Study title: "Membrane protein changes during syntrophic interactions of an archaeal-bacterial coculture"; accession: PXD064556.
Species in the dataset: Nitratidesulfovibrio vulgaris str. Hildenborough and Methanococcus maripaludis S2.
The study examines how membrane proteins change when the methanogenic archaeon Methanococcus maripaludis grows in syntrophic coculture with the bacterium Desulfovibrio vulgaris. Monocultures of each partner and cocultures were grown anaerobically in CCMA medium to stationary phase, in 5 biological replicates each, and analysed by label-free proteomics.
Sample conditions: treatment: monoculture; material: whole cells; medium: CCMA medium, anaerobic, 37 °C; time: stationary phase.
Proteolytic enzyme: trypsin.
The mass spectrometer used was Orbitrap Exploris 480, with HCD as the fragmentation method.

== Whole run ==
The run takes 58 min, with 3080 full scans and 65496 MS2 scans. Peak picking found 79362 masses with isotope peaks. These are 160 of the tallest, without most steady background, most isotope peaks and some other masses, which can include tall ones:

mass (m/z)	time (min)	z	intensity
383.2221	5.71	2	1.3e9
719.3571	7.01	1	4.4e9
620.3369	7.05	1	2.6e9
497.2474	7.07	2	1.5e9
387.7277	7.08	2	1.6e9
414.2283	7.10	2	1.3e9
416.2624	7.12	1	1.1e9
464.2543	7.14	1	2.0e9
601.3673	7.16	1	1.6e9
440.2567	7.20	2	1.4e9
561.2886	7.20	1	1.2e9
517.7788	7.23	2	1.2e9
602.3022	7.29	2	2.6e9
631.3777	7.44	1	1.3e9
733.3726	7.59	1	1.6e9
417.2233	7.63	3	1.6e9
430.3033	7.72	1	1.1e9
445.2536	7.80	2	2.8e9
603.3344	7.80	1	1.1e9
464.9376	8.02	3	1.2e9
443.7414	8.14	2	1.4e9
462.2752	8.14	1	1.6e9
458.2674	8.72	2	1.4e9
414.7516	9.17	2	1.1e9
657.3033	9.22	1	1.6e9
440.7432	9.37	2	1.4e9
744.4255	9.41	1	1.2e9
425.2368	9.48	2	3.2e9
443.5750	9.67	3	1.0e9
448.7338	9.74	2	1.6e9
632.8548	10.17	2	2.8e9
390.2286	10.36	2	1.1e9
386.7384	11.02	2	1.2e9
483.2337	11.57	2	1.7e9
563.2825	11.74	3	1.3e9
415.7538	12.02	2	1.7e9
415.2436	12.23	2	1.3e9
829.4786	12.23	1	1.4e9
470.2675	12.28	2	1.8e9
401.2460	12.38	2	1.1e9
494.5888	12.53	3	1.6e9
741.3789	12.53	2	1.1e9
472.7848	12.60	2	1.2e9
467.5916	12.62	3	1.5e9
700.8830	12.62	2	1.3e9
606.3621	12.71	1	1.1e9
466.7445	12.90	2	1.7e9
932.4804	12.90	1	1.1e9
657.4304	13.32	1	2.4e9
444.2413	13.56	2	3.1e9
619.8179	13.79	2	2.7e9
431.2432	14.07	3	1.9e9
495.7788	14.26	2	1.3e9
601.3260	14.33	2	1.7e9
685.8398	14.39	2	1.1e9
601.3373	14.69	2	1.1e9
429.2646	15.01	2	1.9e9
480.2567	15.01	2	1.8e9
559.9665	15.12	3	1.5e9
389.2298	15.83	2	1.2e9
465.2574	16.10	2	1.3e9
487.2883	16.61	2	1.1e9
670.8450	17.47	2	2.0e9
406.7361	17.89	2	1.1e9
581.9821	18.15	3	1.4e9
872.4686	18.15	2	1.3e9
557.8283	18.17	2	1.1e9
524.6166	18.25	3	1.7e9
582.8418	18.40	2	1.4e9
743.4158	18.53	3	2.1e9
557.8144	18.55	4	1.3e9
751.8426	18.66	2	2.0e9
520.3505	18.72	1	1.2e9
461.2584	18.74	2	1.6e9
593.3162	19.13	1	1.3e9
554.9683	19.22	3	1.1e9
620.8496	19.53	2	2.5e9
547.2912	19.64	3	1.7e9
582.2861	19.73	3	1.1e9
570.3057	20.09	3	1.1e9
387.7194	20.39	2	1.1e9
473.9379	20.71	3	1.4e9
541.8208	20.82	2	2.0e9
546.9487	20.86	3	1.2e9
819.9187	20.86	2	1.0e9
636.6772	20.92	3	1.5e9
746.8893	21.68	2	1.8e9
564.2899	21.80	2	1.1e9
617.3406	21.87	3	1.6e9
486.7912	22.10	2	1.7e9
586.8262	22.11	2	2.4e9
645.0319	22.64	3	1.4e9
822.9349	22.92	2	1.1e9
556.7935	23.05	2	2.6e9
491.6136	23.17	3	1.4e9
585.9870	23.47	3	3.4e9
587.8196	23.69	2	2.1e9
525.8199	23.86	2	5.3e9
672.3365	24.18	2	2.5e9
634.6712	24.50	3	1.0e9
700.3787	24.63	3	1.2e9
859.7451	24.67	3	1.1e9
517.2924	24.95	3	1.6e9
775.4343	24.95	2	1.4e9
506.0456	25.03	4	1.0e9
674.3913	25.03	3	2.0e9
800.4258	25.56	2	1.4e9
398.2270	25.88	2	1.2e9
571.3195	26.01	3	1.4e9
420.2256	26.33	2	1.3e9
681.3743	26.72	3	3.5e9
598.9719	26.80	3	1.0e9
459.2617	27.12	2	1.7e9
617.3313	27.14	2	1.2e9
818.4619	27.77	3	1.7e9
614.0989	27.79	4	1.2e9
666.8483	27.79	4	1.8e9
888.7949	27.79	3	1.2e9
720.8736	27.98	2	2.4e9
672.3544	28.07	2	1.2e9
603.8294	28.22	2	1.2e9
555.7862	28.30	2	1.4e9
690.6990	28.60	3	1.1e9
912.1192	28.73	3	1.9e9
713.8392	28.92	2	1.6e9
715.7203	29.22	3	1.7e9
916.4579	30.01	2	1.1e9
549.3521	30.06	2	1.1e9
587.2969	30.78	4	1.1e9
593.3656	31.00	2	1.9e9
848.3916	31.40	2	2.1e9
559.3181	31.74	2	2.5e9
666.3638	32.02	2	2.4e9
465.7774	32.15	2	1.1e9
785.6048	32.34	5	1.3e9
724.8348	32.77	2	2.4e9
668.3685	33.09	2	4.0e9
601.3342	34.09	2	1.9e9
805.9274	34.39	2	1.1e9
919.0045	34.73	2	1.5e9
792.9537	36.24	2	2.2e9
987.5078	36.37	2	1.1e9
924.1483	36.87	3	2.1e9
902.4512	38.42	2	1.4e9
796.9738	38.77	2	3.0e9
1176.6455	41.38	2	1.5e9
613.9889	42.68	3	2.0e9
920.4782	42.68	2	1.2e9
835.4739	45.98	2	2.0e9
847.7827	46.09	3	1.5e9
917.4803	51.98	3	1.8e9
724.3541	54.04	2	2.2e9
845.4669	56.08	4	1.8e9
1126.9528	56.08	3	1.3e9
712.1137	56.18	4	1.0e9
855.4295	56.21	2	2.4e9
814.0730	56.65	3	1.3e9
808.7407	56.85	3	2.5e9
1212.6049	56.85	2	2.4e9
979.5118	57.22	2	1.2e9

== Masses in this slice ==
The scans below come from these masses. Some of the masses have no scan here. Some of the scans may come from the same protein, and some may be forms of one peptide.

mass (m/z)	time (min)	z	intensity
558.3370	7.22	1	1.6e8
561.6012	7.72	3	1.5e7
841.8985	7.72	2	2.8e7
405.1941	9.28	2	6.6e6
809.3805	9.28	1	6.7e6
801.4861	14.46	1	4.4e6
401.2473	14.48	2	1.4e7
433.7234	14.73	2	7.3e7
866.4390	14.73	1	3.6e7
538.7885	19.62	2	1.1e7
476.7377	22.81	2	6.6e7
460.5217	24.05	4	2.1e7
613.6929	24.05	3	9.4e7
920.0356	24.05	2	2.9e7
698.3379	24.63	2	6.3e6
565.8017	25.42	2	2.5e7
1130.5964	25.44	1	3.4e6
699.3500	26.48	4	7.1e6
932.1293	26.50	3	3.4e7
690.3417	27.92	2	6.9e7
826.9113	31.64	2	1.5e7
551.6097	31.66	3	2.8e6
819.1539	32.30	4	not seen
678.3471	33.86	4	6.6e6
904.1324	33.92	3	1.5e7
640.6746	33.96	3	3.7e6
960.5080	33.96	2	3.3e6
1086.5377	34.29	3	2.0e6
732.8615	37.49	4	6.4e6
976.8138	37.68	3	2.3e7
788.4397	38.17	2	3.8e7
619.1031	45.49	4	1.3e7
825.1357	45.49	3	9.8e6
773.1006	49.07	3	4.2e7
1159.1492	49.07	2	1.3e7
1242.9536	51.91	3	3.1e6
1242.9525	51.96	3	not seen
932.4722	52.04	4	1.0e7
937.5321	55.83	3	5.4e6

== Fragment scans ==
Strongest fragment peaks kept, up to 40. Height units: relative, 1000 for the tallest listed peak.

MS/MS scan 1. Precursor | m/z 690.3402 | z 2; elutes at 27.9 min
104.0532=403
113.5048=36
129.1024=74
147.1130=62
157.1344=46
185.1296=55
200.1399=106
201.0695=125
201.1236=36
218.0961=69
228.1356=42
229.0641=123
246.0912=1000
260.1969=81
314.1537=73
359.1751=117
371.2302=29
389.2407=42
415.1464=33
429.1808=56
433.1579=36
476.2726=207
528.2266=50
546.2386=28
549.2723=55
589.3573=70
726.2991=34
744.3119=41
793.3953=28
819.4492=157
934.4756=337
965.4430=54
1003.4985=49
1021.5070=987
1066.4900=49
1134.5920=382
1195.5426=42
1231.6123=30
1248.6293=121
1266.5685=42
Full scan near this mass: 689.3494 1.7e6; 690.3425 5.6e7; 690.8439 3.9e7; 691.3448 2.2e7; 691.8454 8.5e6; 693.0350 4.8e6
Best match: MNISDETISELK (confidence 99%)
Explained peaks: 246.0912 [b2+], 1021.5070 [y9+], 104.0532 [imm M], 1134.5920 [y10+], 934.4756 [y8+], 476.2726 [y4+], 819.4492 [y7+], 229.0641 [b2-NH3+], 1248.6293 [y11+], 359.1751 [b3+], 200.1399 [int. NI-CO], 260.1969 [y2+], 129.1024 [y1-H2O+], 589.3573 [y5+], 218.0961 [a2+], 147.1130 [y1+], 429.1808 [b4-NH3+], 1003.4985 [y9-H2O+], 389.2407 [y3+], 228.1356 [int. NI], 433.1579 [int. SDET], 201.1236 [int. IS], 1231.6123 [y11-NH3+], 371.2302 [y3-H2O+]
Probable co-eluting peptide: IAETGDMISWEK (2+), giving 185.1296 [b2+], 793.3953 [y6+], 965.4430 [y8+], 1066.4900 [y9+], 1266.5685 [y11+]

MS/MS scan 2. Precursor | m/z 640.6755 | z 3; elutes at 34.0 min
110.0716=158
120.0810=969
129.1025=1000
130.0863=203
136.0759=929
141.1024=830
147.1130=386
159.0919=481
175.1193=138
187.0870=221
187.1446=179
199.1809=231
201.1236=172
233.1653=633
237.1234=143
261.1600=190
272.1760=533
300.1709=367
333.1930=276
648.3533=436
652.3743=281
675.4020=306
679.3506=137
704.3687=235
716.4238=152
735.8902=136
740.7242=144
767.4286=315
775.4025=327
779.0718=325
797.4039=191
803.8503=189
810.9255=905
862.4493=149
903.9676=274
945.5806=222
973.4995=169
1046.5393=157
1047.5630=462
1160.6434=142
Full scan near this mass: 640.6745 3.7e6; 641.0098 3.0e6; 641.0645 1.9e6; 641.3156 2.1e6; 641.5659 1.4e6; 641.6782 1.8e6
Best match: LWASNSTIGKDVPFAWK (confidence 99%)
Explained peaks: 129.1025 [y1-H2O+], 120.0810 [imm F], 810.9255 [y15++], 272.1760 [a2+], 159.0919 [imm W], 1047.5630 [y9+], 648.3533 [y5+], 147.1130 [y1+], 300.1709 [b2+], 775.4025 [y14++], 333.1930 [y2+], 903.9676 [y16++], 130.0863 [y1-NH3+], 862.4493 [y7+], 1160.6434 [y10+]

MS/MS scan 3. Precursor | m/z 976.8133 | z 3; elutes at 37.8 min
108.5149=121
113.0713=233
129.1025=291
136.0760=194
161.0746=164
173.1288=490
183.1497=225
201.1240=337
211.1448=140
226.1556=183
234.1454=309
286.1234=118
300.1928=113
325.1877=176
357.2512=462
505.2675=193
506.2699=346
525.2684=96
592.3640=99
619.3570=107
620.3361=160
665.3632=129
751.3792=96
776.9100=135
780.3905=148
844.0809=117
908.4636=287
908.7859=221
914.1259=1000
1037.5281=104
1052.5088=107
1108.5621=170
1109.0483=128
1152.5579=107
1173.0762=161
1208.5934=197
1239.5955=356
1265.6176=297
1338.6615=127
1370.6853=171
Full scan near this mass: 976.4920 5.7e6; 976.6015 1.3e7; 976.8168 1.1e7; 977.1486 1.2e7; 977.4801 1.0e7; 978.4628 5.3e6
Best match: GMPLNAELNKVEMYVSDEKDFNAVSK (confidence 99%)
Explained peaks: 914.1259 [y24+++], 1239.5955 [y11+], 234.1454 [y2+], 1265.6176 [y22++], 129.1025 [y1-H2O+], 1208.5934 [y21++], 136.0760 [imm Y], 325.1877 [int. PLN], 1370.6853 [y24++], 1108.5621 [y19++], 161.0746 [a2+], 1173.0762 [y20++], 780.3905 [y7+], 665.3632 [y6+], 1338.6615 [y12+], 286.1234 [b3+], 1152.5579 [y10+], 1037.5281 [y9+], 525.2684 [int. PLNAE]

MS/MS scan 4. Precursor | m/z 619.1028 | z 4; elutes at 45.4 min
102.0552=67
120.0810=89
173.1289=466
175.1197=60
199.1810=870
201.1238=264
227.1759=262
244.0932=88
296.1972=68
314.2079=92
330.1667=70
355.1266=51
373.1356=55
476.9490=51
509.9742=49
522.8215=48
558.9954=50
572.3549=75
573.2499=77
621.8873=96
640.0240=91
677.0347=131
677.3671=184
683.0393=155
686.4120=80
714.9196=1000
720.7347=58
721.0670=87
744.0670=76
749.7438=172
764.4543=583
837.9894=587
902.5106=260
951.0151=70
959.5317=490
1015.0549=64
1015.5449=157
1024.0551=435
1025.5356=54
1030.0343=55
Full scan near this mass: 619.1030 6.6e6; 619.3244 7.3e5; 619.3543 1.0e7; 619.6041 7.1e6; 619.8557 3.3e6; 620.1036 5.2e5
Best match: LISLENEFVGEVVKNTVASIRR (confidence 99%)
Explained peaks: 714.9196 [y13++], 199.1810 [a2+], 837.9894 [y15++], 764.4543 [y14++], 959.5317 [y17++], 173.1289 [int. IS-CO], 1024.0551 [y18++], 201.1238 [int. IS], 227.1759 [b2+], 902.5106 [y16++], 749.7438 [y20+++], 1015.5449 [b19++], 683.0393 [y18+++], 621.8873 [y11++], 314.2079 [b3+], 640.0240 [y17+++], 120.0810 [imm F], 244.0932 [int. EN], 721.0670 [y19+++ M+1], 686.4120 [y12++], 572.3549 [y10++], 951.0151 [y17-NH3++], 330.1667 [int. SLE], 296.1972 [b3-H2O+], 102.0552 [imm E], 1015.0549 [y18-H2O++], 175.1197 [y1+], 720.7347 [y19+++], 373.1356 [int. ENE], 476.9490 [y13+++], 355.1266 [int. ENE-H2O], 558.9954 [y15+++], 509.9742 [y14+++], 522.8215 [y9++]

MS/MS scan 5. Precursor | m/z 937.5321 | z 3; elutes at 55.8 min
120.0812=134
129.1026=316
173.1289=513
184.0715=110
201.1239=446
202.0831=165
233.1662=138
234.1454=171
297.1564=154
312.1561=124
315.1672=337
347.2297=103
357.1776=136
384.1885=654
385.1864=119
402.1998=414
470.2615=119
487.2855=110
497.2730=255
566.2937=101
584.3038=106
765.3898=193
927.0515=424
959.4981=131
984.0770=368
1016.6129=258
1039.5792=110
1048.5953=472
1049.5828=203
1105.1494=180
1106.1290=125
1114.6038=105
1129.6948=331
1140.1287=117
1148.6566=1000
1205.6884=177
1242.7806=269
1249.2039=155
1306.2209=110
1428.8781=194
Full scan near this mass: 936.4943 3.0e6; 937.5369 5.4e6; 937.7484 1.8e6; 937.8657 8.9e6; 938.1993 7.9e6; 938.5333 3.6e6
Best match: SLNSISIENPVDLWILSKLNNLISK (confidence 99%)
Explained peaks: 1148.6566 [y20++], 384.1885 [b4-H2O+], 173.1289 [a2+], 1048.5953 [y18++], 201.1239 [b2+], 927.0515 [y16++], 402.1998 [b4+], 984.0770 [y17++], 315.1672 [b3+], 1129.6948 [y10+], 129.1026 [y1-H2O+], 1242.7806 [y11+], 1016.6129 [y9+], 497.2730 [b5-H2O+], 234.1454 [y2+], 202.0831 [int. NS], 297.1564 [b3-H2O+], 357.1776 [int. IEN], 312.1561 [int. PVD], 184.0715 [int. NS-H2O], 584.3038 [b6-H2O+], 347.2297 [y3+]

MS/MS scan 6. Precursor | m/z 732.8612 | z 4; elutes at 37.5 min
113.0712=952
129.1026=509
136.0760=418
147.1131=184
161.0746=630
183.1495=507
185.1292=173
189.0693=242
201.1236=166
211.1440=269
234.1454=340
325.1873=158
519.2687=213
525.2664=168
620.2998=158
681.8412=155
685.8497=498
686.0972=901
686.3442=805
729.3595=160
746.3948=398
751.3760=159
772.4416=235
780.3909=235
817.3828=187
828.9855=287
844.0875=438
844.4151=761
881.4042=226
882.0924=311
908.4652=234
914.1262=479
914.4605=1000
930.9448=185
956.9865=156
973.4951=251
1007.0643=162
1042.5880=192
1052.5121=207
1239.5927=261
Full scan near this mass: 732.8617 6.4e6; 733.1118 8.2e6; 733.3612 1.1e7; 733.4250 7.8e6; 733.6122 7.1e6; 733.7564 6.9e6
The same neutral mass as scan 3, at another charge and at about the same time. Recurring here: that scan's y2+, y7+, y11+ and y24+++.
Best match: GMPLNAELNKVEMYVSDEKDFNAVSK (confidence 90%)
Explained peaks: 914.4605 [y24+++ M+1], 686.0972 [y24++++ M+1], 686.3442 [y24++++ M+2], 844.4151 [y22+++ M+1], 161.0746 [a2+], 129.1026 [y1-H2O+], 685.8497 [y24++++], 914.1262 [y24+++], 844.0875 [y22+++], 136.0760 [imm Y], 234.1454 [y2+], 1239.5927 [y11+], 189.0693 [b2+], 780.3909 [y7+], 881.4042 [y15++], 519.2687 [y9++], 930.9448 [y16++], 147.1131 [y1+], 525.2664 [int. PLNAE], 751.3760 [y13++], 620.2998 [y11++], 325.1873 [int. PLN]

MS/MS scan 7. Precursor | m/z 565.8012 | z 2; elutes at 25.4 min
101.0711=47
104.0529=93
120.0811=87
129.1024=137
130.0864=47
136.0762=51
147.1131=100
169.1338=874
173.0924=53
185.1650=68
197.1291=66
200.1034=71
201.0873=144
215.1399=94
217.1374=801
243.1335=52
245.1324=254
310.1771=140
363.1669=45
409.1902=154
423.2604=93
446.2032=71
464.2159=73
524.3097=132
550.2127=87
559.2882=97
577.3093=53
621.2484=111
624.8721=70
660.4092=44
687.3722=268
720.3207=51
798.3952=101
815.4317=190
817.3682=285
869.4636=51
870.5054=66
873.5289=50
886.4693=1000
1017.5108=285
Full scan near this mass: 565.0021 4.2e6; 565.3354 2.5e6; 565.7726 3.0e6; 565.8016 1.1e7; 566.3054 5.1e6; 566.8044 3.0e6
Best match: LMAQYTLYK (confidence 99%)
Explained peaks: 886.4693 [y7+], 217.1374 [a2+], 1017.5108 [y8+], 687.3722 [y5+], 245.1324 [b2+], 815.4317 [y6+], 310.1771 [y2+], 129.1024 [y1-H2O+], 524.3097 [y4+], 147.1131 [y1+], 215.1399 [int. TL], 104.0529 [imm M], 423.2604 [y3+], 464.2159 [int. AQYT], 200.1034 [int. AQ], 197.1291 [int. TL-H2O], 136.0762 [imm Y], 130.0864 [y1-NH3+], 101.0711 [imm Q], 363.1669 [int. AQY]

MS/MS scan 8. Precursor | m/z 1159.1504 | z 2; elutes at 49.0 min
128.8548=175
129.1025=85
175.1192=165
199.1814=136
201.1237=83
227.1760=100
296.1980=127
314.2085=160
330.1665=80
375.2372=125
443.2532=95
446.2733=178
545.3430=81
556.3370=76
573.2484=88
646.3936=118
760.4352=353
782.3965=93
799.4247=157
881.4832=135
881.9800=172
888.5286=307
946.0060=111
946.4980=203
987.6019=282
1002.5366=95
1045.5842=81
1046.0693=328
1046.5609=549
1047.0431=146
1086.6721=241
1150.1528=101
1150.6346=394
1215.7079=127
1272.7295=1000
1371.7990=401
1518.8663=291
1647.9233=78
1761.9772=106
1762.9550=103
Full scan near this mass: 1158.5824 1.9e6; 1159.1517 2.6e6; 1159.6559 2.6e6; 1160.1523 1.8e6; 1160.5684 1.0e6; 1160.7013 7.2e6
Against scan 4, the neutral mass is about 156.10 Da lighter. Recurring here: scan 4's b2+, b3+ and y1+. Moved by the same mass, divided by the ion's charge: scan 4's y17++ to 881.4832 (y16++ here), y18++ to 946.0060 (y17++ here).
Best match: LISLENEFVGEVVKNTVASIR (confidence 99%)
Explained peaks: 1272.7295 [y12+], 1371.7990 [y13+], 1150.6346 [precursor-NH3++], 760.4352 [y7+], 1046.0693 [y19++], 888.5286 [y8+], 1518.8663 [y14+], 987.6019 [y9+], 1086.6721 [y10+], 946.4980 [b8+], 446.2733 [y4+], 881.9800 [y16++ M+1], 175.1192 [y1+], 314.2085 [b3+], 799.4247 [b7+], 199.1814 [a2+], 881.4832 [y16++], 1215.7079 [y11+], 296.1980 [b3-H2O+], 375.2372 [y3+], 646.3936 [y6+], 946.0060 [y17++], 1761.9772 [y16+], 1150.1528 [precursor-H2O++], 227.1760 [b2+], 1002.5366 [y18++], 443.2532 [int. ISLE], 782.3965 [b7-NH3+], 201.1237 [int. IS], 545.3430 [y5+], 330.1665 [int. SLE], 1647.9233 [y15+], 556.3370 [b5+]

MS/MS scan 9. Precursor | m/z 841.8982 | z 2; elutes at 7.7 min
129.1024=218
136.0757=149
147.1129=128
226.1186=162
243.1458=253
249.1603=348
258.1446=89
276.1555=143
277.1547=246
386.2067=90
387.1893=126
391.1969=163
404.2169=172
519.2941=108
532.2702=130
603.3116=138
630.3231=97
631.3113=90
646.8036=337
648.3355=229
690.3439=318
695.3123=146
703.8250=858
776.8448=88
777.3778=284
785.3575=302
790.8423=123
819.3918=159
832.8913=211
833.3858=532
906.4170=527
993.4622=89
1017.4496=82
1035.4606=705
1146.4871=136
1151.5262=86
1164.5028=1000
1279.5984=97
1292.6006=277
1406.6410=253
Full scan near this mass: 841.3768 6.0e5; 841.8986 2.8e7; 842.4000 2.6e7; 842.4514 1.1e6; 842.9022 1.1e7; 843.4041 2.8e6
Best match: LYNKEESESAQQEK (confidence 99%)
Explained peaks: 1164.5028 [y10+], 703.8250 [y12++], 1035.4606 [y9+], 833.3858 [precursor-NH3++], 906.4170 [y8+], 249.1603 [a2+], 646.8036 [y11++], 690.3439 [y6+], 785.3575 [y13++], 777.3778 [b6+], 1292.6006 [y11+], 243.1458 [int. NK], 1406.6410 [y12+], 277.1547 [b2+], 648.3355 [b5+], 129.1024 [y1-H2O+], 832.8913 [precursor-H2O++], 404.2169 [y3+], 391.1969 [b3+], 819.3918 [y7+], 136.0757 [imm Y], 695.3123 [b12-H2O++], 276.1555 [y2+], 603.3116 [y5+], 1146.4871 [y10-H2O+], 532.2702 [y4+], 147.1129 [y1+], 387.1893 [y3-NH3+], 519.2941 [b4+], 630.3231 [b5-H2O+], 631.3113 [b5-NH3+], 386.2067 [y3-H2O+], 993.4622 [b8+], 258.1446 [y2-H2O+], 776.8448 [y13-NH3++], 1151.5262 [b10+], 1017.4496 [y9-H2O+]

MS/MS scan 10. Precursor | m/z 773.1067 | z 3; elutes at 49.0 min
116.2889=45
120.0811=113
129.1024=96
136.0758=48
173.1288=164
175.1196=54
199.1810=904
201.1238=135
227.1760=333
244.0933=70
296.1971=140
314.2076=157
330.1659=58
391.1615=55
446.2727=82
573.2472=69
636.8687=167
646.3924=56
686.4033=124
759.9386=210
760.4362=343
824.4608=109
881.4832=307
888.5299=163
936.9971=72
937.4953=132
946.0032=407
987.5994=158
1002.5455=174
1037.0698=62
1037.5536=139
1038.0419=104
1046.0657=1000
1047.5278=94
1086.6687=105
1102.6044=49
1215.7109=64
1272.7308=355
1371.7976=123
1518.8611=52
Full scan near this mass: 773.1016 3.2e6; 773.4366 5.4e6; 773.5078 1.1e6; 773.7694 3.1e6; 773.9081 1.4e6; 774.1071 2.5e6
Same neutral mass as scan 8, in a different charge state and at about the same time. The peaks in common include scan 8's y11+, y12+, y13+, y14+, y16++, y17++, y18++ and y19++.
Best match: LISLENEFVGEVVKNTVASIR (confidence 90%)
Explained peaks: 1046.0657 [y19++], 199.1810 [a2+], 946.0032 [y17++], 1272.7308 [y12+], 760.4362 [y7+], 227.1760 [b2+], 881.4832 [y16++], 759.9386 [y14++], 1002.5455 [y18++], 636.8687 [y12++], 173.1288 [int. IS-CO], 888.5299 [y8+], 987.5994 [y9+], 314.2076 [b3+], 296.1971 [b3-H2O+], 1037.5536 [y19-NH3++], 201.1238 [int. IS], 937.4953 [y17-NH3++], 686.4033 [y13++], 1371.7976 [y13+], 120.0811 [imm F], 824.4608 [y15++], 1086.6687 [y10+], 446.2727 [y4+], 936.9971 [y17-H2O++], 244.0933 [int. EN], 1215.7109 [y11+], 330.1659 [int. SLE], 646.3924 [y6+], 391.1615 [int. NEF], 175.1196 [y1+], 1518.8611 [y14+], 1102.6044 [y20++]

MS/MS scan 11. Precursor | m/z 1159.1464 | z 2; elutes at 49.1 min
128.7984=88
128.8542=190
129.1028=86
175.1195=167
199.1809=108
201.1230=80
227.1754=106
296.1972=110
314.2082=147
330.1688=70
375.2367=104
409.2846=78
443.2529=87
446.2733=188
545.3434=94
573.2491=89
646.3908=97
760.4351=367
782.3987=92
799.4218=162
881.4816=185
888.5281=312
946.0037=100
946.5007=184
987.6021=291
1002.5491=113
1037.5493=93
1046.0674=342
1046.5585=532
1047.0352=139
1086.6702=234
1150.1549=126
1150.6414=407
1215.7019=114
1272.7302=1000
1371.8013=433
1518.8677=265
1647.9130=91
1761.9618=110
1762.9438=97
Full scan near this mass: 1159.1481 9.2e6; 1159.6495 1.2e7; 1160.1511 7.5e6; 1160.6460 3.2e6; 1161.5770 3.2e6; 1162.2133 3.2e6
Same precursor as scan 8 and at about the same time. The peaks in common include that scan's y13+, y14+, y15+, y16+, y16++, y17++, y18++ and y19++.
Best match: LISLENEFVGEVVKNTVASIR (confidence 99%)
Explained peaks: 1272.7302 [y12+], 1371.8013 [y13+], 1150.6414 [precursor-NH3++], 760.4351 [y7+], 1046.0674 [y19++], 888.5281 [y8+], 987.6021 [y9+], 1518.8677 [y14+], 1086.6702 [y10+], 446.2733 [y4+], 881.4816 [y16++], 946.5007 [b8+], 175.1195 [y1+], 799.4218 [b7+], 314.2082 [b3+], 1215.7019 [y11+], 1002.5491 [y18++], 296.1972 [b3-H2O+], 1761.9618 [y16+], 199.1809 [a2+], 227.1754 [b2+], 375.2367 [y3+], 946.0037 [y17++], 646.3908 [y6+], 545.3434 [y5+], 1037.5493 [y19-NH3++], 782.3987 [b7-NH3+], 1647.9130 [y15+], 443.2529 [int. ISLE], 201.1230 [int. IS], 409.2846 [b4-H2O+], 330.1688 [int. SLE]

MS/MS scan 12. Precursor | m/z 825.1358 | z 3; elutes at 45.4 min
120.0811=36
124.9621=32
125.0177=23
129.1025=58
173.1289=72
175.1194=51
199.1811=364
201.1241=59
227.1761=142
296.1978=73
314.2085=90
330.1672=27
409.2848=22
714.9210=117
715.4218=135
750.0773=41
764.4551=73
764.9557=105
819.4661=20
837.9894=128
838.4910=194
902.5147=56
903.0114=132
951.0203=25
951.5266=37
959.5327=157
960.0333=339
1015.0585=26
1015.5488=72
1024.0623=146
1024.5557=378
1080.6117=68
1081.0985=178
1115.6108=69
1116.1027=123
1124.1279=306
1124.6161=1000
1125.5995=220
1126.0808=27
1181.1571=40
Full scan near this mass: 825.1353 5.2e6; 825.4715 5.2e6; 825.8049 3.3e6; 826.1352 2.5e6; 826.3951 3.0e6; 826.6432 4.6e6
Same neutral mass as scan 4, at another charge and at about the same time. Shared peaks include scan 4's b19++, y1+, y13++, y14++, y15++, y16++, y17++ and y18++.
Best match: LISLENEFVGEVVKNTVASIRR (confidence 90%)
Explained peaks: 199.1811 [a2+], 960.0333 [y17++ M+1], 838.4910 [y15++ M+1], 959.5327 [y17++], 1024.0623 [y18++], 227.1761 [b2+], 715.4218 [y13++ M+1], 837.9894 [y15++], 714.9210 [y13++], 764.9557 [y14++ M+1], 314.2085 [b3+], 764.4551 [y14++], 296.1978 [b3-H2O+], 1015.5488 [b19++], 902.5147 [y16++], 175.1194 [y1+], 951.5266 [y17-NH3++ M+1], 120.0811 [imm F], 330.1672 [int. SLE], 1015.0585 [y18-H2O++], 951.0203 [y17-NH3++], 409.2848 [b4-H2O+], 819.4661 [precursor-NH3+++]

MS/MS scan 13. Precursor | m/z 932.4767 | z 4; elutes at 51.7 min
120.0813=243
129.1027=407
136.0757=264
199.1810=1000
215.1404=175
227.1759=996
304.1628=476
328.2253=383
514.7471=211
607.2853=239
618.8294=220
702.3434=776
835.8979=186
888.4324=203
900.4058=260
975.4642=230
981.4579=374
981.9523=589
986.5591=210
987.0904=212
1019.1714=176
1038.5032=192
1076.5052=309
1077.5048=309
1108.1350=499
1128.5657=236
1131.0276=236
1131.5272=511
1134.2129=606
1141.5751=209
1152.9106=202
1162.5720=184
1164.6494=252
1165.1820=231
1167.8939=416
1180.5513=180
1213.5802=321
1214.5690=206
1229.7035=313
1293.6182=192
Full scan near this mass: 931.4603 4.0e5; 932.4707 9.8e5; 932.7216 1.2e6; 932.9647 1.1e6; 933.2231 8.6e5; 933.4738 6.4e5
Best match: LLTPFTPHFAEIVGEIYEIDDLHTSWPVSDER (confidence 90%)
Explained peaks: 199.1810 [a2+], 227.1759 [b2+], 702.3434 [y6+], 981.9523 [y16++ M+1], 1131.5272 [y19++ M+1], 304.1628 [y2+], 328.2253 [b3+], 981.4579 [y16++], 1213.5802 [y10+], 1076.5052 [y9+], 1077.5048 [y9+ M+1], 136.0757 [imm Y], 120.0813 [imm F], 607.2853 [y10++], 1131.0276 [y19++], 975.4642 [y8+], 618.8294 [b11-H2O++], 888.4324 [y7+], 1180.5513 [y20++], 215.1404 [int. LT]

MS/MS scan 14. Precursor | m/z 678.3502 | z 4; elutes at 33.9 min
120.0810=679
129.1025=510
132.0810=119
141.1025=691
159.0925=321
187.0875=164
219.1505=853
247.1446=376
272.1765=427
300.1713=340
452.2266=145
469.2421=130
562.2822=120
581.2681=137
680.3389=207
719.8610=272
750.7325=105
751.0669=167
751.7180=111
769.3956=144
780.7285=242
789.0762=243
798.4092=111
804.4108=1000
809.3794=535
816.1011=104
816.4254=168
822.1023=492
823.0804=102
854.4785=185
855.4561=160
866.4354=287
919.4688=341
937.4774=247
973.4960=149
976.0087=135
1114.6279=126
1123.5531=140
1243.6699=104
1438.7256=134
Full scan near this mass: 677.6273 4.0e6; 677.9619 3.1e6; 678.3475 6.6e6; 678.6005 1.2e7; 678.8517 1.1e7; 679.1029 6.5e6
Compared with scan 2, this peptide measures about 790.37 Da heavier. The peaks in common include scan 2's b2+. Shifted by that mass: that scan's y1+ to 937.4774 (y8+ here), y2+ to 1123.5531 (y9+ here), y5+ to 1438.7256 (y12+ here).
Best match: LWASNSTIGKDVPFAWKEVEYGGR (confidence 99%)
Explained peaks: 804.4108 [y22+++], 120.0810 [imm F], 809.3794 [y7+], 272.1765 [a2+], 919.4688 [y16++], 300.1713 [b2+], 159.0925 [imm W], 866.4354 [y23+++], 719.8610 [y12++], 937.4774 [y8+], 780.7285 [y21+++], 680.3389 [y6+], 452.2266 [y4+], 769.3956 [y13++], 1123.5531 [y9+], 581.2681 [y5+], 976.0087 [y17++], 1438.7256 [y12+], 469.2421 [y8++], 562.2822 [y9++], 751.7180 [y20+++]

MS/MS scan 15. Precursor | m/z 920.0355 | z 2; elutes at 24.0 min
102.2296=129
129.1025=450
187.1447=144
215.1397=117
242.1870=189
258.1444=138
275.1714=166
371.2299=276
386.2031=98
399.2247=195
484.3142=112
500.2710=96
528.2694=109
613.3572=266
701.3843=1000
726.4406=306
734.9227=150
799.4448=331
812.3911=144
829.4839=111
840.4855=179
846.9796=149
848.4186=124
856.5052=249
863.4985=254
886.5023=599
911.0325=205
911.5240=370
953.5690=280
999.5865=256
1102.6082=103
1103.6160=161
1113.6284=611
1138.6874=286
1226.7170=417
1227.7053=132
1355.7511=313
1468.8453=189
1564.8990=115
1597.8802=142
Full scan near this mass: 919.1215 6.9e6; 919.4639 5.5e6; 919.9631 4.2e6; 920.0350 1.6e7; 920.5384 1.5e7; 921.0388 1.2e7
Best match: IKELEINLGKPSLEQK (confidence 99%)
Explained peaks: 701.3843 [y6+], 1113.6284 [y10+], 886.5023 [y8+], 129.1025 [y1-H2O+], 1226.7170 [y11+], 911.5240 [precursor-NH3++], 799.4448 [y14++], 1355.7511 [y12+], 726.4406 [b6+], 1138.6874 [b10+], 953.5690 [b8+], 371.2299 [b3+], 613.3572 [b5+], 999.5865 [y9+], 863.4985 [y15++], 911.0325 [precursor-H2O++], 242.1870 [b2+], 1468.8453 [y13+], 840.4855 [b7+], 275.1714 [y2+], 734.9227 [y13++], 846.9796 [b15++], 1597.8802 [y14+], 258.1444 [y2-NH3+], 1564.8990 [b14+], 484.3142 [b4+], 829.4839 [y7+], 386.2031 [y3-H2O+], 500.2710 [y4-NH3+]

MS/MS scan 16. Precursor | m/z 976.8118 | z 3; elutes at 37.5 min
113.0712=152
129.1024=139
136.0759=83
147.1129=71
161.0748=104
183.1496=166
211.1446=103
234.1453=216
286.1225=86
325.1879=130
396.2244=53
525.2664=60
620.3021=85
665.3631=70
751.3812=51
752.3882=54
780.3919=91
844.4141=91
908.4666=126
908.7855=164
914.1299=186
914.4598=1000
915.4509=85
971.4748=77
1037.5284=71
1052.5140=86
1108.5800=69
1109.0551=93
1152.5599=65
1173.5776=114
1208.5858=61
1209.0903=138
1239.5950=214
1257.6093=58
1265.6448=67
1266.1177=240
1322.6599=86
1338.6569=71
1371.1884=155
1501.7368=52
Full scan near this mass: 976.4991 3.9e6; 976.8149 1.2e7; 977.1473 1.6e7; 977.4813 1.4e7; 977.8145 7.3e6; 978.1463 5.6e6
Same neutral mass as scan 6, in a different charge state and at about the same time. Recurring here: scan 6's y1+, y2+, y7+, y11+, y11++ and y24+++.
Best match: GMPLNAELNKVEMYVSDEKDFNAVSK (confidence 90%)
Explained peaks: 234.1453 [y2+], 1239.5950 [y11+], 914.1299 [y24+++], 129.1024 [y1-H2O+], 1209.0903 [y21++ M+1], 325.1879 [int. PLN], 161.0748 [a2+], 780.3919 [y7+], 286.1225 [b3+], 620.3021 [y11++], 136.0759 [imm Y], 147.1129 [y1+], 1037.5284 [y9+], 1338.6569 [y12+], 665.3631 [y6+], 1152.5599 [y10+], 1208.5858 [y21++], 525.2664 [int. PLNAE], 396.2244 [int. PLNA], 1501.7368 [y13+]

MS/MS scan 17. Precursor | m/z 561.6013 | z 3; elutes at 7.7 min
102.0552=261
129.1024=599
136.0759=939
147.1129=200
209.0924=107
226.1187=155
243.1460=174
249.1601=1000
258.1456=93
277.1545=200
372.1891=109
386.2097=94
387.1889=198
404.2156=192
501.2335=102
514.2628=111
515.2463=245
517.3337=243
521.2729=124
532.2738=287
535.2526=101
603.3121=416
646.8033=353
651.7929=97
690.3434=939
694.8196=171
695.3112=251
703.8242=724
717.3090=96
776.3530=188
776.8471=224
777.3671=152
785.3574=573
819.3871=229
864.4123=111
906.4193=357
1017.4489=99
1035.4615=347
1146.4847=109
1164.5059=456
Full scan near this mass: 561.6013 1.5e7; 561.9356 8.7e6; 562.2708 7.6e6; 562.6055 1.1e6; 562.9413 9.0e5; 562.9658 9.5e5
Same neutral mass as scan 9, at another charge and at about the same time. Shared peaks include that scan's y6+, y7+, y8+, y9+, y10+, y11++, y12++ and y13++.
Best match: LYNKEESESAQQEK (confidence 99%)
Explained peaks: 249.1601 [a2+], 690.3434 [y6+], 136.0759 [imm Y], 703.8242 [y12++], 129.1024 [y1-H2O+], 785.3574 [y13++], 1164.5059 [y10+], 603.3121 [y5+], 906.4193 [y8+], 646.8033 [y11++], 1035.4615 [y9+], 532.2738 [y4+], 102.0552 [imm E], 515.2463 [y4-NH3+], 819.3871 [y7+], 776.8471 [y13-NH3++], 277.1545 [b2+], 147.1129 [y1+], 387.1889 [y3-NH3+], 404.2156 [y3+], 776.3530 [y13-H2O++], 243.1460 [int. NK], 694.8196 [y12-H2O++], 864.4123 [b7+], 514.2628 [y4-H2O+], 372.1891 [int. NKE], 1146.4847 [y10-H2O+], 501.2335 [int. NKEE], 535.2526 [int. YNKE], 1017.4489 [y9-H2O+], 258.1456 [y2-H2O+]

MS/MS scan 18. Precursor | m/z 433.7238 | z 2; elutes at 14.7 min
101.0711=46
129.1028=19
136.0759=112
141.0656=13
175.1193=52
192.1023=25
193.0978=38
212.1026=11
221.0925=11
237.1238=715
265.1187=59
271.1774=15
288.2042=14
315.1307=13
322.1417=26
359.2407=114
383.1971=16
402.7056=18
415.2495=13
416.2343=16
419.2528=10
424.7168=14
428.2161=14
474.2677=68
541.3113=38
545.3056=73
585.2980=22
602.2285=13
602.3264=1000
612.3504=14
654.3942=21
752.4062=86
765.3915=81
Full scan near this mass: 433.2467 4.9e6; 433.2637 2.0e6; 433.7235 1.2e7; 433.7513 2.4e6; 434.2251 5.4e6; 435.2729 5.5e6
Best match: TYGADALR (confidence 99%)
Explained peaks: 602.3264 [y6+], 237.1238 [a2+], 359.2407 [y3+], 136.0759 [imm Y], 765.3915 [y7+], 545.3056 [y5+], 474.2677 [y4+], 265.1187 [b2+], 175.1193 [y1+], 193.0978 [int. YG-CO], 322.1417 [b3+], 585.2980 [y6-NH3+], 383.1971 [y7++], 271.1774 [y2-NH3+], 424.7168 [precursor-H2O++], 288.2042 [y2+], 315.1307 [int. GADA], 221.0925 [int. YG]

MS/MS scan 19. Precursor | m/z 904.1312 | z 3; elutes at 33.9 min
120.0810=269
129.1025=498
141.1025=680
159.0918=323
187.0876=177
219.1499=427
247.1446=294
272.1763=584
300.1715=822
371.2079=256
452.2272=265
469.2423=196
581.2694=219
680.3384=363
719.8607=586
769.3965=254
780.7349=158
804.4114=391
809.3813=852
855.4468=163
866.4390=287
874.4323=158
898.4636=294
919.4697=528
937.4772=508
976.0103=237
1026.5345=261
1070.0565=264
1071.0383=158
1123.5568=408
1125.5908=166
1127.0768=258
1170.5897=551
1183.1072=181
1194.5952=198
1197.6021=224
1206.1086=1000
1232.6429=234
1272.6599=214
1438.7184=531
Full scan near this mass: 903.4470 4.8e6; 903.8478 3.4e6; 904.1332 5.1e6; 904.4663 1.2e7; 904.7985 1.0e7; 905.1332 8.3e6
Same neutral mass as scan 14, at another charge and at about the same time. Recurring here: scan 14's y9+, y12+, y12++, y13++, y16++, y17++, y22+++ and y23+++.
Best match: LWASNSTIGKDVPFAWKEVEYGGR (confidence 99%)
Explained peaks: 1206.1086 [y22++], 809.3813 [y7+], 300.1715 [b2+], 719.8607 [y12++], 272.1763 [a2+], 1170.5897 [y21++], 1438.7184 [y12+], 919.4697 [y16++], 937.4772 [y8+], 1123.5568 [y9+], 804.4114 [y22+++], 680.3384 [y6+], 159.0918 [imm W], 866.4390 [y23+++], 120.0810 [imm F], 452.2272 [y4+], 1070.0565 [y19++], 1026.5345 [y18++], 1127.0768 [y20++], 371.2079 [b3+], 769.3965 [y13++], 976.0103 [y17++], 1197.6021 [y22-NH3++], 581.2694 [y5+], 1272.6599 [b12+], 1194.5952 [y10+], 469.2423 [y8++], 855.4468 [b8-H2O+]

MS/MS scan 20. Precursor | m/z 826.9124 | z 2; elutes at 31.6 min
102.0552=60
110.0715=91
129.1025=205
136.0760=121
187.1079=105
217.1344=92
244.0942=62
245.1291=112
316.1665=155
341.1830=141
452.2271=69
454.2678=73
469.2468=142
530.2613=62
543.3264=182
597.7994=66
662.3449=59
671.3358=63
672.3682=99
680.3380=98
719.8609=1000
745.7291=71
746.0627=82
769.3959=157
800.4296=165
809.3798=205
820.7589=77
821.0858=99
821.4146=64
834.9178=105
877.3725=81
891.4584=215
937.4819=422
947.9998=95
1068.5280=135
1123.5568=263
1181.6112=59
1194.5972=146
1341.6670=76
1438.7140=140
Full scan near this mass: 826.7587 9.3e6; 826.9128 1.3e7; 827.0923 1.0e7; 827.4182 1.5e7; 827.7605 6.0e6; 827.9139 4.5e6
Against scan 14, the neutral mass is about 1057.56 Da lighter. The peaks in common include that scan's y6+, y7+, y8+, y8++, y9+, y12+, y12++ and y13++.
Best match: DVPFAWKEVEYGGR (confidence 99%)
Explained peaks: 719.8609 [y12++], 937.4819 [y8+], 1123.5568 [y9+], 809.3798 [y7+], 769.3959 [y13++], 316.1665 [int. PFA], 1194.5972 [y10+], 469.2468 [y8++], 1438.7140 [y12+], 136.0760 [imm Y], 245.1291 [int. PF], 187.1079 [a2+], 680.3380 [y6+], 217.1344 [int. PF-CO], 1341.6670 [y11+], 452.2271 [y4+], 597.7994 [y10++], 671.3358 [y11++], 530.2613 [b5+], 102.0552 [imm E]
Probable co-eluting peptide: ENPDKIIMVDAALMHQEPGTLR (3+), giving 244.0942 [b2+], 543.3264 [y5+], 672.3682 [y6+], 800.4296 [y7+], 1068.5280 [y9+], 1181.6112 [y10+]

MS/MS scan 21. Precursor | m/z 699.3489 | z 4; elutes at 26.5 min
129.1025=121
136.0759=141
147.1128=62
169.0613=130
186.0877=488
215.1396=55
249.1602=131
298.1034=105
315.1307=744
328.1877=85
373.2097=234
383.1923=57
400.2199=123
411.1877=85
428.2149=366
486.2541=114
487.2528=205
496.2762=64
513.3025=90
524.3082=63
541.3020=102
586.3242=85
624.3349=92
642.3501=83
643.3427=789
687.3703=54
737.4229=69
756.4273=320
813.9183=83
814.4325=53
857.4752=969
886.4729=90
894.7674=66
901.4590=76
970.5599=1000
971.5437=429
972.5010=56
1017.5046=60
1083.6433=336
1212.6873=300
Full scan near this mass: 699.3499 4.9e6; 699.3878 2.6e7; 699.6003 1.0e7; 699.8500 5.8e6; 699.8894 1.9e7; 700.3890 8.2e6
Against scan 7, the neutral mass is about 1663.78 Da heavier. Recurring here: that scan's y1+, y4+, y5+, y7+ and y8+.
Best match: LYNKEESESAQQEKLMAQYTLYK (confidence 90%)
Explained peaks: 136.0759 [imm Y], 249.1602 [a2+], 129.1025 [y1-H2O+], 886.4729 [y7+], 813.9183 [y13-NH3++], 901.4590 [y15++], 524.3082 [y4+], 147.1128 [y1+], 1017.5046 [y8+], 687.3703 [y5+]
Probable co-eluting peptide: GQEIITIGVNPEK (2+), giving 186.0877 [b2+], 315.1307 [b3+], 373.2097 [y3+], 428.2149 [b4+], 487.2528 [y4+], 642.3501 [b6+], 643.3427 [y6+], 756.4273 [y7+], 857.4752 [y8+], 970.5599 [y9+], 1083.6433 [y10+], 1212.6873 [y11+]

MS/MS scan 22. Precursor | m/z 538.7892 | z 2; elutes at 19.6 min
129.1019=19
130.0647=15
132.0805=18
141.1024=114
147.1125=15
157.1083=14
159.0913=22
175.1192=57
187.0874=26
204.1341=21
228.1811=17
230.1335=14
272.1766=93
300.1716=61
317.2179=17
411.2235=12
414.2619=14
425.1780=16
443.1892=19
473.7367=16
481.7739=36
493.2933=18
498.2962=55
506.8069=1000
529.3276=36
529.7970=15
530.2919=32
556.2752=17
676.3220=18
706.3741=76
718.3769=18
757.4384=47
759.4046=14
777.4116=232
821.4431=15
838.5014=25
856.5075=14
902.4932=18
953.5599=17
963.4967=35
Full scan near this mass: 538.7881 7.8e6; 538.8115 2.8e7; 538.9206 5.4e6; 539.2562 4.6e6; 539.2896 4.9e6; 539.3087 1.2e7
Best match: LWASNSTIGK (confidence 90%)
Explained peaks: 777.4116 [y8+], 272.1766 [a2+], 706.3741 [y7+], 300.1716 [b2+], 963.4967 [y9+], 159.0913 [imm W], 204.1341 [y2+], 129.1019 [y1-H2O+], 317.2179 [y3+], 473.7367 [y9-NH3++], 147.1125 [y1+], 759.4046 [y8-H2O+]

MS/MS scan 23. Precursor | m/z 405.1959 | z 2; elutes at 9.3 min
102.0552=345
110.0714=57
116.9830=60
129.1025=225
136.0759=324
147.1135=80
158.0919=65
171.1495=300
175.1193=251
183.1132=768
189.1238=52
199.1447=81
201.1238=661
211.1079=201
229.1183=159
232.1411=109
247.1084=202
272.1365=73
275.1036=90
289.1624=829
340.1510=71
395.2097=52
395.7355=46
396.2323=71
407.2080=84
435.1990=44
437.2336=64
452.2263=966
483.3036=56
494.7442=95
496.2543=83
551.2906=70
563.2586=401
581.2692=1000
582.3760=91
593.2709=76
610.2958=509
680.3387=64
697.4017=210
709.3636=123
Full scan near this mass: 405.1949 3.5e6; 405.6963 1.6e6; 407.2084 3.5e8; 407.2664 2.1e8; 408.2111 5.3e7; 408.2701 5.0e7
Compared with scan 14, this peptide measures about 1900.99 Da lighter. Recurring here: that scan's y4+, y5+ and y6+.
Best match: EVEYGGR (confidence 99%)
Explained peaks: 581.2692 [y5+], 452.2263 [y4+], 289.1624 [y3+], 201.1238 [a2+], 563.2586 [y5-H2O+], 102.0552 [a1+], 136.0759 [imm Y], 175.1193 [y1+], 211.1079 [b2-H2O+], 229.1183 [b2+], 232.1411 [y2+], 272.1365 [y3-NH3+], 340.1510 [b3-H2O+], 158.0919 [y1-NH3+], 680.3387 [y6+], 435.1990 [y4-NH3+]

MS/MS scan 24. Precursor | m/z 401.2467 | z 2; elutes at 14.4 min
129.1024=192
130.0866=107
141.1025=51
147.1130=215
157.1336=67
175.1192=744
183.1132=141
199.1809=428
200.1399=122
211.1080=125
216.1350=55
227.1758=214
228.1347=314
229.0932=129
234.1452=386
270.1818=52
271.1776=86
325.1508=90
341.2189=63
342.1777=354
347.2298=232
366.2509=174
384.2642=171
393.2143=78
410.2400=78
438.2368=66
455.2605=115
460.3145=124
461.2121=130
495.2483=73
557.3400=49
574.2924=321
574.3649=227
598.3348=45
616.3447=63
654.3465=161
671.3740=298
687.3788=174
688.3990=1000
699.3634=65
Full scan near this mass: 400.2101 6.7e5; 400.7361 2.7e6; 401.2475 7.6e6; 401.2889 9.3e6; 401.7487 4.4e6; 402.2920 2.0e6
Best match: LNNLISK (confidence 98%)
Explained peaks: 688.3990 [y6+], 199.1809 [int. LI-CO], 234.1452 [y2+], 342.1777 [b3+], 228.1347 [b2+], 671.3740 [y6-NH3+], 347.2298 [y3+], 147.1130 [y1+], 227.1758 [int. LI], 129.1024 [y1-H2O+], 229.0932 [int. NN], 211.1080 [b2-NH3+], 460.3145 [y4+], 200.1399 [a2+], 455.2605 [b4+], 130.0866 [y1-NH3+], 325.1508 [b3-NH3+], 438.2368 [b4-NH3+], 341.2189 [int. NLI], 216.1350 [y2-H2O+]

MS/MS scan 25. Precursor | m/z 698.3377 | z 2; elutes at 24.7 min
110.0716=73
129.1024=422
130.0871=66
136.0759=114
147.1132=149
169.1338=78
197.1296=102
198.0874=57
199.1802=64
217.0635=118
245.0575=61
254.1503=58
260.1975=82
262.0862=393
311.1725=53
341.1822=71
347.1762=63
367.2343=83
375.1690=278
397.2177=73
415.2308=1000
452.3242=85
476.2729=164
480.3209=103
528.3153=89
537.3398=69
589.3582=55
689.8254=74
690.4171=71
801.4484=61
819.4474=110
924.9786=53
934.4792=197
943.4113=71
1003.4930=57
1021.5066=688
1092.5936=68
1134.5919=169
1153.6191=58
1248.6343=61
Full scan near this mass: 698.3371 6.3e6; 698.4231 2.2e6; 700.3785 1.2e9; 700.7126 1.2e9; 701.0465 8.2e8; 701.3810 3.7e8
Against scan 1, the neutral mass is about 16.00 Da heavier. The peaks in common include scan 1's y2+, y4+, y5+, y7+, y8+, y9+, y10+ and y11+. Shifted by that mass: that scan's b2+ to 262.0862, b3+ to 375.1690.
Best match: M[Oxidation]NISDETISELK (confidence 99%)
Explained peaks: 1021.5066 [y9+], 129.1024 [y1-H2O+], 262.0862 [b2+], 375.1690 [b3+], 934.4792 [y8+], 1134.5919 [y10+], 476.2729 [y4+], 147.1132 [y1+], 819.4474 [y7+], 260.1975 [y2+], 689.8254 [precursor-NH3++], 130.0871 [y1-NH3+], 347.1762 [a3+], 245.0575 [b2-NH3+], 1248.6343 [y11+], 198.0874 [b2-CH4SO+], 1003.4930 [y9-H2O+], 589.3582 [y5+], 311.1725 [b3-CH4SO+]

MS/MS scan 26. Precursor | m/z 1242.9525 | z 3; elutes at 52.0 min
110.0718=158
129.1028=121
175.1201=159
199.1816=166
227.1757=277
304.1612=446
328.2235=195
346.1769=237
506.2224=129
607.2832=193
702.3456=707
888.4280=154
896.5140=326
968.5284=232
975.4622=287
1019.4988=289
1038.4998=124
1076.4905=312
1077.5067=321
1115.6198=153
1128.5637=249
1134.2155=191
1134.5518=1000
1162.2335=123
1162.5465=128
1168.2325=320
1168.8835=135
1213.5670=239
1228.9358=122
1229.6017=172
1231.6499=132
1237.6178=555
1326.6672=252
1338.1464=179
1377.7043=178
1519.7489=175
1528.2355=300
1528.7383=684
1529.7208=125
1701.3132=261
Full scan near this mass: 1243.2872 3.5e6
Same neutral mass as scan 13, at another charge and at about the same time. Recurring here: that scan's b3+, y2+, y6+, y7+, y8+, y9+, y10+ and y10++.
Best match: LLTPFTPHFAEIVGEIYEIDDLHTSWPVSDER (confidence 90%)
Explained peaks: 702.3456 [y6+], 304.1612 [y2+], 1076.4905 [y9+], 975.4622 [y8+], 227.1757 [b2+], 1326.6672 [y11+], 1213.5670 [y10+], 346.1769 [int. TPF], 328.2235 [b3+], 607.2832 [y10++], 199.1816 [a2+], 175.1201 [y1+], 110.0718 [imm H], 888.4280 [y7+], 506.2224 [y4+]

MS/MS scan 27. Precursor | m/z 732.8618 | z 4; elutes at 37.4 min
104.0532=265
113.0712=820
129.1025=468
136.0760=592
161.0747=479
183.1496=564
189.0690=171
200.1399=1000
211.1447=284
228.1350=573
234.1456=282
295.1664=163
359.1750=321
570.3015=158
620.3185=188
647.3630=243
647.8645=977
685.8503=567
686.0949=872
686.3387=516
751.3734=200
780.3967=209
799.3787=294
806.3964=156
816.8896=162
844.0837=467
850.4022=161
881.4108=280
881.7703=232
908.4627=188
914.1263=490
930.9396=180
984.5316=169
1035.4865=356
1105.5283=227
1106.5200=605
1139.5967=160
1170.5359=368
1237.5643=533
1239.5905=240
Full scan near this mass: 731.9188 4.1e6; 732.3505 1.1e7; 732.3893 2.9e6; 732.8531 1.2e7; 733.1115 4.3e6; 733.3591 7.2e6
Same neutral mass as scan 3, at another charge and at about the same time. Recurring here: scan 3's y2+, y7+, y11+ and y24+++.
Best match: GMPLNAELNKVEMYVSDEKDFNAVSK (confidence 90%)
Explained peaks: 686.0949 [y24++++ M+1], 136.0760 [imm Y], 685.8503 [y24++++], 914.1263 [y24+++], 161.0747 [a2+], 129.1025 [y1-H2O+], 844.0837 [y22+++], 234.1456 [y2+], 881.4108 [y15++], 104.0532 [imm M], 647.3630 [y6-H2O+], 1239.5905 [y11+], 881.7703 [y23+++], 780.3967 [y7+], 751.3734 [y13++], 930.9396 [y16++], 189.0690 [b2+], 816.8896 [y14++]

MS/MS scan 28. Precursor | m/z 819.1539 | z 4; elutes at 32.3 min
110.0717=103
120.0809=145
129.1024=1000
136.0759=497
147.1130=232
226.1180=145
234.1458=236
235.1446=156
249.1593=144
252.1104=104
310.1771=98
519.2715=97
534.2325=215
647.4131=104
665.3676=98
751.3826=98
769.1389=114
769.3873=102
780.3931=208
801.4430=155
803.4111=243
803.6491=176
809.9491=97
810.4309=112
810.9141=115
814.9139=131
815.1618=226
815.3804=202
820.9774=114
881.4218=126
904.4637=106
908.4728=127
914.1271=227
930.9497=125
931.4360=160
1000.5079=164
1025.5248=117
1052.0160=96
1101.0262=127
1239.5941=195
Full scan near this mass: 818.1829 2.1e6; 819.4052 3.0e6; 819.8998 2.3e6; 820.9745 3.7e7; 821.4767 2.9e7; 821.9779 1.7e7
Against scan 27, the neutral mass is about 345.17 Da heavier. Shared peaks include that scan's y2+, y7+, y11+, y15++, y16++ and y24+++. Moved by the same mass: that scan's b2+ to 534.2325 (b5+ here).
Best match: SNKGM[Oxidation]PLNAELNKVEMYVSDEKDFNAVSK (confidence 90%)
Explained peaks: 129.1024 [y1-H2O+], 136.0759 [imm Y], 234.1458 [y2+], 147.1130 [y1+], 914.1271 [y24+++], 534.2325 [b5+], 780.3931 [y7+], 1239.5941 [y11+], 120.0809 [imm F], 881.4218 [y15++], 930.9497 [y16++], 665.3676 [y6+], 519.2715 [y9++], 1052.0160 [y18++]

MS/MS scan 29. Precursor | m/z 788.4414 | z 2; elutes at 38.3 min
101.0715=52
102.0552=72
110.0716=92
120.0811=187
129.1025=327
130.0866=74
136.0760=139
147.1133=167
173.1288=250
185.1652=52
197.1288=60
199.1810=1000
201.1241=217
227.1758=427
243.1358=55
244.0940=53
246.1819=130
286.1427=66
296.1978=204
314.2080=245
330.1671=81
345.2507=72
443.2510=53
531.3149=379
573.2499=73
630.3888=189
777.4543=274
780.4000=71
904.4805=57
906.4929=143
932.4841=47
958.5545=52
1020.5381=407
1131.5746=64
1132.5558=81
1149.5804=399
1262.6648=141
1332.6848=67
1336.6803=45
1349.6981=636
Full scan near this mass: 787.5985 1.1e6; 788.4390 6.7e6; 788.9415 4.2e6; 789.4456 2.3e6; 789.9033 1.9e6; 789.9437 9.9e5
Against scan 11, the neutral mass is about 741.41 Da lighter. Shared peaks include scan 11's b2+ and b3+. Moved by the same mass: scan 11's y8+ to 147.1133 (y1+ here), y10+ to 345.2507 (y3+ here), y12+ to 531.3149 (y5+ here), y13+ to 630.3888 (y6+ here), y14+ to 777.4543 (y7+ here).
Best match: LISLENEFVGEVVK (confidence 99%)
Explained peaks: 199.1810 [a2+], 1349.6981 [y12+], 227.1758 [b2+], 1020.5381 [y9+], 1149.5804 [y10+], 531.3149 [y5+], 129.1025 [y1-H2O+], 777.4543 [y7+], 173.1288 [int. IS-CO], 314.2080 [b3+], 201.1241 [int. IS], 296.1978 [b3-H2O+], 630.3888 [y6+], 120.0811 [imm F], 147.1133 [y1+], 906.4929 [y8+], 1262.6648 [y11+], 246.1819 [y2+], 330.1671 [int. SLE], 1132.5558 [y10-NH3+], 130.0866 [y1-NH3+], 345.2507 [y3+], 102.0552 [imm E], 286.1427 [int. VGE], 1131.5746 [y10-H2O+], 243.1358 [int. LE], 443.2510 [int. ISLE], 244.0940 [int. EN]

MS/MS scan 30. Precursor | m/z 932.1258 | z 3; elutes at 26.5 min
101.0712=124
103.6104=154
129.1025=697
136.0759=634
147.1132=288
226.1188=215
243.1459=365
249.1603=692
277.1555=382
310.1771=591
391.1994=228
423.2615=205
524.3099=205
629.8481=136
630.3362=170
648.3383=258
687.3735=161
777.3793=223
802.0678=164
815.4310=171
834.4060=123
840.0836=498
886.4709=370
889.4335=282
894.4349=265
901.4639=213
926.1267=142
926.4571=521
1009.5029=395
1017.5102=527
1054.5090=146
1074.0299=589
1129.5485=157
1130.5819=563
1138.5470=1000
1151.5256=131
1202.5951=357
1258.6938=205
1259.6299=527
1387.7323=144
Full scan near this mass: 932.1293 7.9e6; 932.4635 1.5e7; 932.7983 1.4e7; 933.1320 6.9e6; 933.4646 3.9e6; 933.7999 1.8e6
Same neutral mass as scan 21, in a different charge state and at about the same time. Shared peaks include that scan's y1+, y4+, y5+, y7+, y8+ and y15++.
Best match: LYNKEESESAQQEKLMAQYTLYK (confidence 99%)
Explained peaks: 1138.5470 [y19++], 129.1025 [y1-H2O+], 249.1603 [a2+], 136.0759 [imm Y], 310.1771 [y2+], 1074.0299 [y18++], 1017.5102 [y8+], 926.4571 [precursor-NH3+++], 840.0836 [y21+++], 1009.5029 [y17++], 277.1555 [b2+], 886.4709 [y7+], 243.1459 [int. NK], 1202.5951 [y20++], 147.1132 [y1+], 889.4335 [b15++], 894.4349 [y22+++], 648.3383 [b5+], 391.1994 [b3+], 777.3793 [b6+], 901.4639 [y15++], 1258.6938 [y10+], 423.2615 [y3+], 524.3099 [y4+], 815.4310 [y6+], 802.0678 [y20+++], 687.3735 [y5+], 1129.5485 [y19-H2O++], 1054.5090 [b18++], 1387.7323 [y11+], 926.1267 [precursor-H2O+++], 629.8481 [y10++], 1151.5256 [b10+], 101.0712 [imm Q]

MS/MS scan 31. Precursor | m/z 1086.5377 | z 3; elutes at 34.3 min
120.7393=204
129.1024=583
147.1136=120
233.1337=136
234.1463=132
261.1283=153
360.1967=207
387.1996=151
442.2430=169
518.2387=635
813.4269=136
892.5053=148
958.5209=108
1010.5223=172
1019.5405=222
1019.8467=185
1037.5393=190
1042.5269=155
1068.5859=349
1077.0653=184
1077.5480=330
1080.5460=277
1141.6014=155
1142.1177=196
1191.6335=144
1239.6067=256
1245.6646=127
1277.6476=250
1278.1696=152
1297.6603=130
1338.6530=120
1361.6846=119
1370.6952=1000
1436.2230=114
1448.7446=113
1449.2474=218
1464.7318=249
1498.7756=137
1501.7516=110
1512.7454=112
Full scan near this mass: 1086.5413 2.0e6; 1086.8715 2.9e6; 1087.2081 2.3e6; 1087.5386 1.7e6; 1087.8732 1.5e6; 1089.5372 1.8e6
Compared with scan 28, this peptide measures about 16.00 Da lighter. Shared peaks include scan 28's y1+, y2+ and y11+. Shifted by that mass: that scan's b5+ to 518.2387.
Best match: SNKGMPLNAELNKVEMYVSDEKDFNAVSK (confidence 90%)
Explained peaks: 1370.6952 [y24++], 518.2387 [b5+], 129.1024 [y1-H2O+], 1080.5460 [precursor-H2O+++], 1239.6067 [y11+], 1464.7318 [y26++], 1019.5405 [y9-H2O+], 1037.5393 [y9+], 1042.5269 [b10+], 387.1996 [b4+], 813.4269 [b15++], 234.1463 [y2+], 1338.6530 [y12+], 147.1136 [y1+], 1361.6846 [y24-H2O++], 1436.2230 [y25++], 1512.7454 [b27++], 1501.7516 [y13+]

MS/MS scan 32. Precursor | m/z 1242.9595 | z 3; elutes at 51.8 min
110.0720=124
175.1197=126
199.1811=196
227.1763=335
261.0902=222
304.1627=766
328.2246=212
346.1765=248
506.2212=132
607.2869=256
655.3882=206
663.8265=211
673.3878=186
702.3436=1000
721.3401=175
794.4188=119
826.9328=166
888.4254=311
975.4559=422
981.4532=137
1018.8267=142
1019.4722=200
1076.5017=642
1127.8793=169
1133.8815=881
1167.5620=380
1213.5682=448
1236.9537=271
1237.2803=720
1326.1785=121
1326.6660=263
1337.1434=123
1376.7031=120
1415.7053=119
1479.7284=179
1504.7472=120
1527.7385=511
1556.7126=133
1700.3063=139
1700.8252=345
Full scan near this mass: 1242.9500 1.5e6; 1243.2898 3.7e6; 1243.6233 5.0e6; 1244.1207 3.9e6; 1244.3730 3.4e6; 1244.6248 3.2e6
The same precursor as scan 26 and at about the same time. Recurring here: scan 26's y4+, y6+, y7+, y8+, y9+, y10+, y10++ and y11+.
Best match: LLTPFTPHFAEIVGEIYEIDDLHTSWPVSDER (confidence 99%)
Explained peaks: 702.3436 [y6+], 1133.8815 [y29+++], 304.1627 [y2+], 1237.2803 [precursor-NH3+++], 1076.5017 [y9+], 1527.7385 [y26++], 1213.5682 [y10+], 975.4559 [y8+], 1167.5620 [y30+++], 227.1763 [b2+], 888.4254 [y7+], 1236.9537 [precursor-H2O+++], 1326.6660 [y11+], 607.2869 [y10++], 346.1765 [int. TPF], 328.2246 [b3+], 663.8265 [y11++], 655.3882 [b6-H2O+], 199.1811 [a2+], 673.3878 [b6+], 721.3401 [y12++], 826.9328 [b15++], 1700.3063 [y29++], 981.4532 [y16++], 1556.7126 [y13+], 506.2212 [y4+], 175.1197 [y1+], 110.0720 [imm H], 1337.1434 [y23++], 1326.1785 [b23++], 1376.7031 [b24++]

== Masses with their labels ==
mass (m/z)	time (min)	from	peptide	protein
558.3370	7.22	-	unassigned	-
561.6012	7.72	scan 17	LYNKEESESAQQEK	valS
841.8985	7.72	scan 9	LYNKEESESAQQEK	valS
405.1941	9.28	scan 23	EVEYGGR	valS
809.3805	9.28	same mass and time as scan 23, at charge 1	EVEYGGR	valS
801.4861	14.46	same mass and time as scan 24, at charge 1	LNNLISK	valS
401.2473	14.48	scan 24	LNNLISK	valS
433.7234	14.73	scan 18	TYGADALR	valS
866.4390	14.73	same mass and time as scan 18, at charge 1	TYGADALR	valS
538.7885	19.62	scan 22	LWASNSTIGK	valS
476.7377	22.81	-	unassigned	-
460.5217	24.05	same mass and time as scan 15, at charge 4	IKELEINLGKPSLEQK	valS
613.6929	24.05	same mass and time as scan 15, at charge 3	IKELEINLGKPSLEQK	valS
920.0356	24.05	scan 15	IKELEINLGKPSLEQK	valS
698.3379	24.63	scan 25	M[Oxidation]NISDETISELK	valS
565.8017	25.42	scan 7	LMAQYTLYK	valS
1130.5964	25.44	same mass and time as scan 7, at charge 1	LMAQYTLYK	valS
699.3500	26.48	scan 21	LYNKEESESAQQEKLMAQYTLYK	valS
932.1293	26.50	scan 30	LYNKEESESAQQEKLMAQYTLYK	valS
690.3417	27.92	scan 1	MNISDETISELK	valS
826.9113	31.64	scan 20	DVPFAWKEVEYGGR	valS
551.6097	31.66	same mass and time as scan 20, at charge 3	DVPFAWKEVEYGGR	valS
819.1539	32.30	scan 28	SNKGM[Oxidation]PLNAELNKVEMYVSDEKDFNAVSK	valS
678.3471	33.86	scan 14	LWASNSTIGKDVPFAWKEVEYGGR	valS
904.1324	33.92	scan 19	LWASNSTIGKDVPFAWKEVEYGGR	valS
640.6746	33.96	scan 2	LWASNSTIGKDVPFAWK	valS
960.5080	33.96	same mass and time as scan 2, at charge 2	LWASNSTIGKDVPFAWK	valS
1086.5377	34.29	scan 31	SNKGMPLNAELNKVEMYVSDEKDFNAVSK	valS
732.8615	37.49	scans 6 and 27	GMPLNAELNKVEMYVSDEKDFNAVSK	valS
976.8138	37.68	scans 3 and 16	GMPLNAELNKVEMYVSDEKDFNAVSK	valS
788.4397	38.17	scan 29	LISLENEFVGEVVK	valS
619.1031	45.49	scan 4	LISLENEFVGEVVKNTVASIRR	valS
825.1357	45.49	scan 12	LISLENEFVGEVVKNTVASIRR	valS
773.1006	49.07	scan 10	LISLENEFVGEVVKNTVASIR	valS
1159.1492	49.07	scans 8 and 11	LISLENEFVGEVVKNTVASIR	valS
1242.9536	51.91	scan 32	LLTPFTPHFAEIVGEIYEIDDLHTSWPVSDER	valS
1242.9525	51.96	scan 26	LLTPFTPHFAEIVGEIYEIDDLHTSWPVSDER	valS
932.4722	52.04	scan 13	LLTPFTPHFAEIVGEIYEIDDLHTSWPVSDER	valS
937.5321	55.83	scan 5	SLNSISIENPVDLWILSKLNNLISK	valS

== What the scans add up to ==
- Scans 1, 2, 3, 4, 5, 6, 7, 8, 9, 10, 11, 12, 13, 14, 15, 16, 17, 18, 19, 20, 21, 22, 23, 24, 25, 26, 27, 28, 29, 30, 31 and 32: 19 peptides of Valine--tRNA ligase (valS, Q6LZP0). These scans cover residues 545-576, 590-626, 662-684, 692-745, 748-776 and 787-802 of its 886 residues.